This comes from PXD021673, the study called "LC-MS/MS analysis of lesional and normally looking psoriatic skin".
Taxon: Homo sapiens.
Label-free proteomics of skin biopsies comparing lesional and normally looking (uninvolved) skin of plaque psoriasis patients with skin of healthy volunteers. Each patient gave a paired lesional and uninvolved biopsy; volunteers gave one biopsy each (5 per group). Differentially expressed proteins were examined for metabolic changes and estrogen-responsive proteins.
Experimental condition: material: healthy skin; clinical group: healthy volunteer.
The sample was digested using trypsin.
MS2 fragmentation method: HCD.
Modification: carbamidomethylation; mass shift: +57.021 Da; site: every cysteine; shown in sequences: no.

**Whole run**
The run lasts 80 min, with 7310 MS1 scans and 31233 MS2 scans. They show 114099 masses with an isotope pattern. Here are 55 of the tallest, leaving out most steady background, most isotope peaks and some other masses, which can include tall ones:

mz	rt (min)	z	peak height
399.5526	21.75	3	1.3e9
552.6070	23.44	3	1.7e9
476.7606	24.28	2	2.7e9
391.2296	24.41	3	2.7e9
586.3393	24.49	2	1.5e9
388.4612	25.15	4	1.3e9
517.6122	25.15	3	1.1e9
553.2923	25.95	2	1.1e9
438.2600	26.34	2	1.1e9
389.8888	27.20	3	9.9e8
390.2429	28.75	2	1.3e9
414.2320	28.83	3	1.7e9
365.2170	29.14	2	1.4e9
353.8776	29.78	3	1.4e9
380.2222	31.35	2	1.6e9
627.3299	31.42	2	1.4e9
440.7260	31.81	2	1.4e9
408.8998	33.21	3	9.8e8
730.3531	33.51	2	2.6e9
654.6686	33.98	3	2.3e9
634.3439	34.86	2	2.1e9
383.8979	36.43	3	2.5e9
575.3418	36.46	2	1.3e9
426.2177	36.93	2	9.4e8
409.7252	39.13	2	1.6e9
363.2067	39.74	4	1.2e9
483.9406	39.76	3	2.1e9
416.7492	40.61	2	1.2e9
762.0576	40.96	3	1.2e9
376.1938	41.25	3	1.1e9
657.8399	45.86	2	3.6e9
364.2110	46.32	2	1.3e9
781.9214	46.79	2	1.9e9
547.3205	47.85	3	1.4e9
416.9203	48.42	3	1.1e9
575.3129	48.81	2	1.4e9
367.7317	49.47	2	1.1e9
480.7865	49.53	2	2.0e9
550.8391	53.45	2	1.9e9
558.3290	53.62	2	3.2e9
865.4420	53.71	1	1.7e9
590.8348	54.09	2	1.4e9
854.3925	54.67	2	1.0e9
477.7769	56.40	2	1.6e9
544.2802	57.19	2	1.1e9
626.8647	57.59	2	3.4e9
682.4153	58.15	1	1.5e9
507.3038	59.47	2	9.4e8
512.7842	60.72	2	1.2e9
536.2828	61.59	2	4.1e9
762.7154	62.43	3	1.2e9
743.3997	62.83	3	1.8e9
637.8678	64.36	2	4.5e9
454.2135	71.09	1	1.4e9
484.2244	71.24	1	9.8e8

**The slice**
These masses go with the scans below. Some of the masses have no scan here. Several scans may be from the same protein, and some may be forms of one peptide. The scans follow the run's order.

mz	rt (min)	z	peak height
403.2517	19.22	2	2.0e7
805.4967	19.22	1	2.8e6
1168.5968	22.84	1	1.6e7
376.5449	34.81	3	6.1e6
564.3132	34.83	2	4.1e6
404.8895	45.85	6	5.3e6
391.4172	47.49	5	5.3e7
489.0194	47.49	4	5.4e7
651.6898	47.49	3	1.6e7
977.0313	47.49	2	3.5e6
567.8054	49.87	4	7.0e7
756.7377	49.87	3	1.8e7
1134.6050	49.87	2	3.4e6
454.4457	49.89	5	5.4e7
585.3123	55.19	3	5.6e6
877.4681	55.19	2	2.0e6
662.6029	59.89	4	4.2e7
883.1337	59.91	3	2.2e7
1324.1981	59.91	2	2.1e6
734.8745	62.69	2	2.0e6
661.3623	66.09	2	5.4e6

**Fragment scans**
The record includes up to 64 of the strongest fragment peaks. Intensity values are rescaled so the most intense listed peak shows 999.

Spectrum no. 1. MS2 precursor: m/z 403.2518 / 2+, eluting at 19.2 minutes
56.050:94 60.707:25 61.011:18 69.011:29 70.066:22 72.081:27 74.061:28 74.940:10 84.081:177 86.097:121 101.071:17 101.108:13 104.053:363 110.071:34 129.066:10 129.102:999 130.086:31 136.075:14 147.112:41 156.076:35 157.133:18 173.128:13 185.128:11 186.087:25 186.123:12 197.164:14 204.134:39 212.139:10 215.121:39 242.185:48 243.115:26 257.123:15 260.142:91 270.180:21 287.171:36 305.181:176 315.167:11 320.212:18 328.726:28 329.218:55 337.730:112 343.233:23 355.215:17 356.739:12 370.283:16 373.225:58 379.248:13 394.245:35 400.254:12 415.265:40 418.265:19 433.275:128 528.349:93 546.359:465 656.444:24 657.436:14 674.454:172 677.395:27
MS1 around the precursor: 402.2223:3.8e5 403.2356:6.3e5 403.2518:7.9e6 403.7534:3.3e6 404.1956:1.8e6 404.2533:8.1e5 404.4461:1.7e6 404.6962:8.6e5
Sequence: MKIKTGK, 99%
Source protein: Collagen alpha-3(VI) chain (COL6A3, P12111)
Ion assignments: 74.061 T immonium, 84.081 K-17 immonium, 86.097 L/I immonium, 101.108 K immonium, 104.053 M immonium, 129.102 y1-18, 130.086 y1-17, 147.112 y1, 186.123 y2-18, 204.134 y2, 242.185 int KI, 243.115 b2-17, 260.142 b2, 287.171 y3-18, 305.181 y3, 328.726 y6-18^2, 329.218 y6-17^2, 337.730 y6^2, 343.233 int IKT, 355.215 b3-18, 373.225 b3, 394.245 prec-18^2, 400.254 int IKTG, 415.265 y4-18, 433.275 y4, 528.349 y5-18, 546.359 y5, 656.444 y6-18, 674.454 y6

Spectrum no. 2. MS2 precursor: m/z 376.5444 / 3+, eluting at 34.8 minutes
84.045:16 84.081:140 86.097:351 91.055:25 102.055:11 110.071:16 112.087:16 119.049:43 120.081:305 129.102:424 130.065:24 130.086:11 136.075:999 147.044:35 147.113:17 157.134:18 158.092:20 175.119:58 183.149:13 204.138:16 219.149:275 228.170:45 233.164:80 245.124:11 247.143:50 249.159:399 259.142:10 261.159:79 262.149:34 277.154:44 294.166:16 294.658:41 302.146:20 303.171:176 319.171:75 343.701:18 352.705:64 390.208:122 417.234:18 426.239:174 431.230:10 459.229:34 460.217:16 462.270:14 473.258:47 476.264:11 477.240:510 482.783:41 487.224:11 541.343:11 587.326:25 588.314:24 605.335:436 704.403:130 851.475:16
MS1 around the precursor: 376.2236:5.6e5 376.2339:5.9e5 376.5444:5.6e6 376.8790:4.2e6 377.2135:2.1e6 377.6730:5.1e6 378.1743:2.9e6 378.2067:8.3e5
Sequence: YIFVKSAGSR, 99%
Source protein: Collagen alpha-3(VI) chain (COL6A3, P12111)
Ion assignments: 84.081 K-17 immonium, 86.097 L/I immonium, 112.087 R-17 immonium, 120.081 F immonium, 136.075 Y immonium, 158.092 y1-17, 175.119 y1, 219.149 int FV-28, 228.170 int VK, 233.164 int IF-28, 245.124 y2-17, 247.143 int FV, 249.159 a2, 259.142 b2-18, 261.159 int IF, 262.149 y2, 277.154 b2, 294.166 y6-18^2, 294.658 y6-17^2, 302.146 y3-17, 303.171 y6^2, 319.171 y3, 343.701 y7-18^2, 352.705 y7^2, 390.208 y4, 417.234 y8-18^2, 426.239 y8^2, 459.229 y5-18, 460.217 y5-17, 462.270 int FVKS, 477.240 y5, 482.783 y9^2, 587.326 y6-18, 588.314 y6-17, 605.335 y6, 704.403 y7, 851.475 y8

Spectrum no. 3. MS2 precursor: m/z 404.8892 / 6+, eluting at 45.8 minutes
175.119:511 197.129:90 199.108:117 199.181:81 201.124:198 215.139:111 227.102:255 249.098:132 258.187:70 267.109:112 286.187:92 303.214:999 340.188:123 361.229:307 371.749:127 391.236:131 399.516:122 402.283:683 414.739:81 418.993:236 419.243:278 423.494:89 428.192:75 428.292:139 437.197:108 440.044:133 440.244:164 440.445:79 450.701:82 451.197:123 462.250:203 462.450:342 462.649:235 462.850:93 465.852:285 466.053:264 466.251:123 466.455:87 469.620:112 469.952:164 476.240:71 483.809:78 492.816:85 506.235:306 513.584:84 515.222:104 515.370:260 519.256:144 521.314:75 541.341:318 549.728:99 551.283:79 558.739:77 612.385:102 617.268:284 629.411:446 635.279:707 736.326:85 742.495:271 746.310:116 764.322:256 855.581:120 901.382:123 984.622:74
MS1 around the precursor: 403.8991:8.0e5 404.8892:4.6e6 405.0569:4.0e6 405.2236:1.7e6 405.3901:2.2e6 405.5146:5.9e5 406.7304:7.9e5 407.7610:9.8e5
Sequence: VESRFDEHQSKPEILNLVKR, 99%
Source protein: Collagen alpha-3(VI) chain (COL6A3, P12111)
Ion assignments: 175.119 y1, 199.108 int PE-28, 201.124 a2, 227.102 int PE, 249.098 int EH-18, 258.187 y4^2, 267.109 int EH, 286.187 y2-17, 303.214 y2, 340.188 int PEI, 361.229 y9^3, 371.749 y6^2, 402.283 y3, 428.292 y7^2, 483.809 y8-18^2, 492.816 y8^2, 506.235 int SRFD, 515.370 y4, 521.314 y13^3, 541.341 y9^2, 612.385 y5-17, 629.411 y5, 742.495 y6, 855.581 y7, 984.622 y8

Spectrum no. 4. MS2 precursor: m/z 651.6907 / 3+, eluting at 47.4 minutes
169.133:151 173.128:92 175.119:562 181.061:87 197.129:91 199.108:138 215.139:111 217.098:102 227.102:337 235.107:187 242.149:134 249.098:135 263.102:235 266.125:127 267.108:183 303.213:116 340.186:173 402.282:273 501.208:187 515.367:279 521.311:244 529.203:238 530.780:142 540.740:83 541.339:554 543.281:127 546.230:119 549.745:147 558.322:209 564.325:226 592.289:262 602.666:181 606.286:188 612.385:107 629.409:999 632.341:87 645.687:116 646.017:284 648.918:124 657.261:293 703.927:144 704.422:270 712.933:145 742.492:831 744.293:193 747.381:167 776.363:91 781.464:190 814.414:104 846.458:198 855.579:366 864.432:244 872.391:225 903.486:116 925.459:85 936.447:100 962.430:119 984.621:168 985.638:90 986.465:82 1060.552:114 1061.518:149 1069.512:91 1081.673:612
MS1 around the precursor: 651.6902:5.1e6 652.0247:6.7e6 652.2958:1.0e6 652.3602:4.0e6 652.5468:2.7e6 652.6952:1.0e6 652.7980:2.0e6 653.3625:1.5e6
Compared with scan 3, the neutral mass is about 471.24 Da lighter. The peaks in common include scan 3's y3, y4, y5, y6, y7, y8, y9^2 and y13^3.
Sequence: FDEHQSKPEILNLVKR, 99%
Source protein: Collagen alpha-3(VI) chain (COL6A3, P12111)
Ion assignments: 175.119 y1, 199.108 int PE-28, 227.102 int PE, 235.107 a2, 249.098 int EH-18, 263.102 b2, 266.125 int HQ, 267.108 int EH, 303.213 y2, 340.186 int PEI, 402.282 y3, 501.208 a4, 515.367 y4, 521.311 y13^3, 529.203 b4, 540.740 b9-18^2, 541.339 y9^2, 549.745 b9^2, 564.325 y14^3, 602.666 y15^3, 606.286 b10^2, 612.385 y5-17, 629.409 y5, 645.687 prec-18^3, 646.017 prec-17^3, 657.261 b5, 703.927 y12-18^2, 704.422 y12-17^2, 712.933 y12^2, 742.492 y6, 744.293 b6, 781.464 y13^2, 855.579 y7, 872.391 b7, 984.621 y8, 1081.673 y9

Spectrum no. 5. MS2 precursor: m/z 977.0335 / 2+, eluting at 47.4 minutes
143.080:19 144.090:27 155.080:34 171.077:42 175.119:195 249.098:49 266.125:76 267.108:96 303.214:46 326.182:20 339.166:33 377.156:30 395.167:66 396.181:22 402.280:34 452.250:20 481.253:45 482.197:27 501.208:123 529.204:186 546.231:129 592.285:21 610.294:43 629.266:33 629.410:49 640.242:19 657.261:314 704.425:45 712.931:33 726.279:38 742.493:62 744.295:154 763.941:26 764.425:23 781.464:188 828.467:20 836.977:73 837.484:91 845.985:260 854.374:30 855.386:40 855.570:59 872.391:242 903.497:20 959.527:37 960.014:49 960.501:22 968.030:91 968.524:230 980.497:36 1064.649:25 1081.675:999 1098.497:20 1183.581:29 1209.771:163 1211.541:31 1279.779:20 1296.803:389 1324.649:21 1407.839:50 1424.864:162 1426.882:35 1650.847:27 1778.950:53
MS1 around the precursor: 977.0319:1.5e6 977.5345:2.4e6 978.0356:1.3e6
Same neutral mass as scan 4, at another charge and at about the same time. Shared peaks include that scan's y2, y3, y5, y6, y7, y9, y12^2 and y13^2.
Sequence: FDEHQSKPEILNLVKR, 99%
Source protein: Collagen alpha-3(VI) chain (COL6A3, P12111)
Ion assignments: 175.119 y1, 249.098 int EH-18, 266.125 int HQ, 267.108 int EH, 303.214 y2, 377.156 int EHQ-18, 395.167 int EHQ, 402.280 y3, 481.253 int HQSK, 482.197 int EHQS, 501.208 a4, 529.204 b4, 629.266 a5, 629.410 y5, 640.242 b5-17, 657.261 b5, 704.425 y12-17^2, 712.931 y12^2, 726.279 b6-18, 742.493 y6, 744.295 b6, 781.464 y13^2, 836.977 y14-18^2, 837.484 y14-18^2 13C, 845.985 y14^2, 854.374 b7-18, 855.570 y7, 872.391 b7, 903.497 y15^2, 968.030 prec-18^2, 968.524 prec-17^2, 1064.649 y9-17, 1081.675 y9, 1209.771 y10, 1279.779 y11-17, 1296.803 y11, 1324.649 b11, 1407.839 y12-17, 1424.864 y12, 1650.847 b14, 1778.950 b15

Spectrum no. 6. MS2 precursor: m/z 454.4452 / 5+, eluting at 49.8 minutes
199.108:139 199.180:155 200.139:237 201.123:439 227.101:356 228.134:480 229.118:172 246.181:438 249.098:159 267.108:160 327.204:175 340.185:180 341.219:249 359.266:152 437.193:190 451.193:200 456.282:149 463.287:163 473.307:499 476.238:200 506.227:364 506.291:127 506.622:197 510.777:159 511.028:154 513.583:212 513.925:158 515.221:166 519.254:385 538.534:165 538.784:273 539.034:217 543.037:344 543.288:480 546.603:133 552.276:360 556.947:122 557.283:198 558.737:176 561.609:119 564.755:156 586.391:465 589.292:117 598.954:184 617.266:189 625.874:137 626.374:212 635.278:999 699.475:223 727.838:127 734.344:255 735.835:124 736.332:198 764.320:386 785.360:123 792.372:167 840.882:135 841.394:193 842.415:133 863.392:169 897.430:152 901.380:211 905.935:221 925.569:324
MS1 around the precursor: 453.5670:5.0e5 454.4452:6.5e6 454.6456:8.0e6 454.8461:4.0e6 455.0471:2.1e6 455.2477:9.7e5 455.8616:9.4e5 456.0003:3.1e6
Relative to scan 3, the neutral mass is about 156.10 Da lighter. Shifted by that mass: scan 3's y3 to 246.181 (y2 here), y4 to 359.266 (y3 here), y5 to 473.307 (y4 here), y6 to 586.391 (y5 here), y7 to 699.475 (y6 here).
Sequence: VESRFDEHQSKPEILNLVK, 99%
Source protein: Collagen alpha-3(VI) chain (COL6A3, P12111)
Ion assignments: 201.123 a2, 229.118 b2, 246.181 y2, 327.204 int NLV, 340.185 int PEI, 341.219 int ILN, 359.266 y3, 456.282 y4-17, 463.287 y8^2, 473.307 y4, 561.609 b14^3, 564.755 b9^2, 586.391 y5, 625.874 y11-18^2, 699.475 y6, 734.344 b6, 785.360 b13^2, 863.392 b7, 925.569 y8

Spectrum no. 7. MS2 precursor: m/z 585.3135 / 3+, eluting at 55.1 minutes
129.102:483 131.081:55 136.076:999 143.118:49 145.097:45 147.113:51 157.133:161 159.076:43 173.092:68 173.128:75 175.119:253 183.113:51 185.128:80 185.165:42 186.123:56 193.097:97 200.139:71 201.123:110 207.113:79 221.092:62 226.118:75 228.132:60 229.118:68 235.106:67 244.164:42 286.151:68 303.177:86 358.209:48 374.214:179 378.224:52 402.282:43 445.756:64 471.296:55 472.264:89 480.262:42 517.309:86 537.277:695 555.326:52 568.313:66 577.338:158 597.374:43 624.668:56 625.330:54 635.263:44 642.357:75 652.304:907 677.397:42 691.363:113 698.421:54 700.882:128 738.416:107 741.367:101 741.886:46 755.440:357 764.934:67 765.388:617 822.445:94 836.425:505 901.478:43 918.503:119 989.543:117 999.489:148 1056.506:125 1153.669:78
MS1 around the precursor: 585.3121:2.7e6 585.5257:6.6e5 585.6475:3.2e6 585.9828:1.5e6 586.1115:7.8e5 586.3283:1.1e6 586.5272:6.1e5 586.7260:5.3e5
Sequence: TGKALNLGYALDYAQR, 99%
Source protein: Collagen alpha-3(VI) chain (COL6A3, P12111)
Ion assignments: 131.081 a2, 136.076 Y immonium, 157.133 int AL-28, 159.076 b2, 175.119 y1, 185.128 int AL, 186.123 int GK, 193.097 int GY-28, 200.139 int KA, 201.123 int LD-28, 207.113 int YA-28, 221.092 int GY, 228.132 int LN, 229.118 int LD, 235.106 int YA, 286.151 y2-17, 303.177 y2, 358.209 b4, 374.214 y3, 378.224 b8^2, 471.296 b5, 537.277 y4, 568.313 b6-17, 652.304 y5, 698.421 b7, 738.416 b8-17, 755.440 b8, 765.388 y6, 836.425 y7, 901.478 b9-17, 918.503 b9, 989.543 b10, 999.489 y8, 1056.506 y9

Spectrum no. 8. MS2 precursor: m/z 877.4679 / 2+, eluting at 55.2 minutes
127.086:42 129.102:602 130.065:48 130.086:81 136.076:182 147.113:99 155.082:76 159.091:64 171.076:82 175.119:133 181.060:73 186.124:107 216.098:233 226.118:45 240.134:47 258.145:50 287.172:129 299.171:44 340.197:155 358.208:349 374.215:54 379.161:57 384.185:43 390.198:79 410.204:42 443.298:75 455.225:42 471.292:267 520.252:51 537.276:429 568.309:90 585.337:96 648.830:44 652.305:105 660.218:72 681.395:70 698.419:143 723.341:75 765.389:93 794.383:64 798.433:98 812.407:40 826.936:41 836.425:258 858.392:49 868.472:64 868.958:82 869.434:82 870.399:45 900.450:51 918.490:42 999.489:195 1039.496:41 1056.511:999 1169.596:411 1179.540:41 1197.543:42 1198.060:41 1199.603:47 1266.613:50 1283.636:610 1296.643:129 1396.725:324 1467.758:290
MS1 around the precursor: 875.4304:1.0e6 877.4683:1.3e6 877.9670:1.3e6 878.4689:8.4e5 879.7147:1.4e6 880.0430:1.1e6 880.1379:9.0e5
Same neutral mass as scan 7, in a different charge state and at about the same time. Recurring here: that scan's y1, y3, y4, y5, y6, y7, y8 and y9.
Sequence: TGKALNLGYALDYAQR, 99%
Source protein: Collagen alpha-3(VI) chain (COL6A3, P12111)
Ion assignments: 136.076 Y immonium, 175.119 y1, 186.124 int GK, 287.172 b3, 299.171 int ALN, 340.197 b4-18, 358.208 b4, 374.215 y3, 443.298 a5, 471.292 b5, 520.252 y4-17, 537.276 y4, 568.309 b6-17, 585.337 b6, 652.305 y5, 681.395 b7-17, 698.419 b7, 765.389 y6, 798.433 y14^2, 826.936 y15^2, 836.425 y7, 868.958 prec-17^2, 999.489 y8, 1056.511 y9, 1169.596 y10, 1266.613 y11-17, 1283.636 y11, 1396.725 y12, 1467.758 y13

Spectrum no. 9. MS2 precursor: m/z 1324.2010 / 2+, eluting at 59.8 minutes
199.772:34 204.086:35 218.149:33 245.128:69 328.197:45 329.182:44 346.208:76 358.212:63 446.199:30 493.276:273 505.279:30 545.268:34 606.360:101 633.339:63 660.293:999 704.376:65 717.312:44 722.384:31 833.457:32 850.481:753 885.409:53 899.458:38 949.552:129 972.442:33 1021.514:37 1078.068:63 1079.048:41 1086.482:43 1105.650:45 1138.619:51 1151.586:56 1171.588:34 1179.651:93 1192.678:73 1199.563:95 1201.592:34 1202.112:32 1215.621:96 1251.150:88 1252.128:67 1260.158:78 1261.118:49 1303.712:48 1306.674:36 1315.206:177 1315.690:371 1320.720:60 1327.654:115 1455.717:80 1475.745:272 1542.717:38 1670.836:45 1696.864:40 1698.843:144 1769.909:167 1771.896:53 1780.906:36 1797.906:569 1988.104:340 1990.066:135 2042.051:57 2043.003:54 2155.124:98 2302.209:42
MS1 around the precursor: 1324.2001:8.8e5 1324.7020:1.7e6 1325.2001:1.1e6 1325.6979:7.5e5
Sequence: SSDRVDGPASNLKQSGVVPFIFQAK, 99%
Source protein: Collagen alpha-3(VI) chain (COL6A3, P12111)
Ion assignments: 218.149 y2, 245.128 int PF, 328.197 y3-18, 329.182 y3-17, 346.208 y3, 358.212 int PFI, 446.199 b4, 493.276 y4, 505.279 int PFIF, 545.268 b5, 606.360 y5, 633.339 int PFIFQ, 660.293 b6, 704.376 int PFIFQA, 717.312 b7, 833.457 y7-17, 850.481 y7, 885.409 b9, 899.458 b18^2, 949.552 y8, 972.442 b10, 1021.514 b20^2, 1078.068 b21^2, 1086.482 b11, 1105.650 y10, 1151.586 b22^2, 1179.651 y22^2, 1192.678 y11, 1199.563 b12, 1215.621 b23^2, 1251.150 b24^2, 1303.712 y12-17, 1315.206 prec-18^2, 1315.690 prec-17^2, 1320.720 y12, 1327.654 b13, 1455.717 b14, 1670.836 a17, 1698.843 b17, 1769.909 a18, 1780.906 b18-17, 1797.906 b18, 1988.104 y19, 2042.051 b20, 2155.124 b21, 2302.209 b22

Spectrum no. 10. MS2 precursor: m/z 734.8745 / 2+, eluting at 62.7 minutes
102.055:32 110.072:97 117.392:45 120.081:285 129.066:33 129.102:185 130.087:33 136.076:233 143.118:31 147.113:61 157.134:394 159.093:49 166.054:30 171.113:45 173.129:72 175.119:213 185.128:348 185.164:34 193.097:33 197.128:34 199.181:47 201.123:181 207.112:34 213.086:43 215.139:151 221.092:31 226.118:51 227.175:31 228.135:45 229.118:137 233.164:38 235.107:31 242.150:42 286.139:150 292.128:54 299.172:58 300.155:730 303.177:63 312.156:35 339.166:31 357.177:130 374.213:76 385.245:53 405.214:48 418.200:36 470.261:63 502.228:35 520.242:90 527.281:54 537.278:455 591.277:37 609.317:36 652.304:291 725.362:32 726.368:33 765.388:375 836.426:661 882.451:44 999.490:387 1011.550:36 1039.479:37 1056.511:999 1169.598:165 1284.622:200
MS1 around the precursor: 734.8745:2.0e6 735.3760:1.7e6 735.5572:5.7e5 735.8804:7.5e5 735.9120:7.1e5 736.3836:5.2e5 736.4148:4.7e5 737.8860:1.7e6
Compared with scan 7, this peptide measures about 285.18 Da lighter. Shared peaks include scan 7's y2, y3, y4, y5, y6, y7, y8 and y9. Shifted by that mass: scan 7's b8 to 470.261 (b5 here).
Sequence: ALN(+0.98)LGYALDYAQR, 99%
Source protein: Collagen alpha-3(VI) chain (COL6A3, P12111)
Ion assignments: 136.076 Y immonium, 143.118 int LG-28, 157.134 a2, 171.113 int LG, 175.119 y1, 185.128 b2, 193.097 int GY-28, 201.123 int LN(+0.98)-28, 207.112 int YA-28, 221.092 int GY, 229.118 int LN(+0.98), 235.107 int YA, 286.139 int N(+0.98)LG, 292.128 int GYA, 300.155 b3, 303.177 y2, 374.213 y3, 405.214 int LGYA, 470.261 b5, 537.278 y4, 652.304 y5, 726.368 prec-17^2, 765.388 y6, 836.426 y7, 999.490 y8, 1039.479 y9-17, 1056.511 y9, 1169.598 y10, 1284.622 y11

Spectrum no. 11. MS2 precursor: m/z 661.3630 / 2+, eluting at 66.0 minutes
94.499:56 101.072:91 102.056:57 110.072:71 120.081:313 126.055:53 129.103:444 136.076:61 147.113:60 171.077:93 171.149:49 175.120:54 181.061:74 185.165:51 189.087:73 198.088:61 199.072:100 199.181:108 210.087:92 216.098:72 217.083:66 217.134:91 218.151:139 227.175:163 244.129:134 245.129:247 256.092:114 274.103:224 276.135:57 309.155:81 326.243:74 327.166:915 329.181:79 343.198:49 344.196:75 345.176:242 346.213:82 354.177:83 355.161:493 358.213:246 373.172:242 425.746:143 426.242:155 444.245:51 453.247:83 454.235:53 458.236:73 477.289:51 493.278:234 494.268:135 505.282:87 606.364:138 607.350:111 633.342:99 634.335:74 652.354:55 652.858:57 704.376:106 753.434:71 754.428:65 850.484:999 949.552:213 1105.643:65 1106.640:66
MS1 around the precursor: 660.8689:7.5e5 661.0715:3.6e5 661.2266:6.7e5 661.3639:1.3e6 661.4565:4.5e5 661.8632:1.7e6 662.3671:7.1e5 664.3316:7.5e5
Compared with scan 9, the neutral mass is about 1325.68 Da lighter. Shared peaks include that scan's y2, y3, y4, y5, y7, y8 and y10. Shifted by that mass: scan 9's b17 to 373.172 (b4 here).
Sequence: Q(+0.98)SGVVPFIFQAK, 98%
Source protein: Collagen alpha-3(VI) chain (COL6A3, P12111)
Ion assignments: 101.072 Q immonium, 102.056 a1, 120.081 F immonium, 129.103 y1-18, 147.113 y1, 189.087 a2, 199.072 b2-18, 217.083 b2, 217.134 int PF-28, 218.151 y2, 244.129 int SGV, 245.129 int PF, 256.092 b3-18, 274.103 b3, 276.135 int FQ, 329.181 y3-17, 343.198 int SGVV, 344.196 int VPF, 345.176 a4, 346.213 y3, 355.161 b4-18, 358.213 int PFI, 373.172 b4, 425.746 y7^2, 454.235 b5-18, 493.278 y4, 505.282 int PFIF, 606.364 y5, 633.342 int PFIFQ, 652.354 prec-18^2, 652.858 prec-18^2 13C, 704.376 int PFIFQA, 753.434 y6, 850.484 y7, 949.552 y8, 1105.643 y10, 1106.640 y10 13C

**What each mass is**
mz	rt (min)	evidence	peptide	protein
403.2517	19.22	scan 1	MKIKTGK	COL6A3
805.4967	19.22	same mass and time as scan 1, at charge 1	MKIKTGK	COL6A3
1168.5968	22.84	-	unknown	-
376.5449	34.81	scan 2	YIFVKSAGSR	COL6A3
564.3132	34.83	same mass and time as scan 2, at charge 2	YIFVKSAGSR	COL6A3
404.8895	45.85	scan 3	VESRFDEHQSKPEILNLVKR	COL6A3
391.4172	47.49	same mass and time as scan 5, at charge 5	FDEHQSKPEILNLVKR	COL6A3
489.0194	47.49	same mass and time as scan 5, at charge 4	FDEHQSKPEILNLVKR	COL6A3
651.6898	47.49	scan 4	FDEHQSKPEILNLVKR	COL6A3
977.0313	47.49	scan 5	FDEHQSKPEILNLVKR	COL6A3
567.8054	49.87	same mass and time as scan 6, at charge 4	VESRFDEHQSKPEILNLVK	COL6A3
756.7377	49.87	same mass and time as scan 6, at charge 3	VESRFDEHQSKPEILNLVK	COL6A3
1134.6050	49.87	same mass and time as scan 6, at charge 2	VESRFDEHQSKPEILNLVK	COL6A3
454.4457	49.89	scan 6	VESRFDEHQSKPEILNLVK	COL6A3
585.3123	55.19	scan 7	TGKALNLGYALDYAQR	COL6A3
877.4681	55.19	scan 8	TGKALNLGYALDYAQR	COL6A3
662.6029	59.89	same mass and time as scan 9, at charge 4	SSDRVDGPASNLKQSGVVPFIFQAK	COL6A3
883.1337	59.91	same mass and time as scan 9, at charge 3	SSDRVDGPASNLKQSGVVPFIFQAK	COL6A3
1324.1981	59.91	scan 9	SSDRVDGPASNLKQSGVVPFIFQAK	COL6A3
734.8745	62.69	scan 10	ALN(+0.98)LGYALDYAQR	COL6A3
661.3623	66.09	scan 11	Q(+0.98)SGVVPFIFQAK	COL6A3

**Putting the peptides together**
- Scans 1, 2, 3, 4, 5, 6, 7, 8, 9, 10 and 11: 9 peptides of Collagen alpha-3(VI) chain (COL6A3, P12111). These scans cover residues 886-935 and 952-976 of its 3177 residues.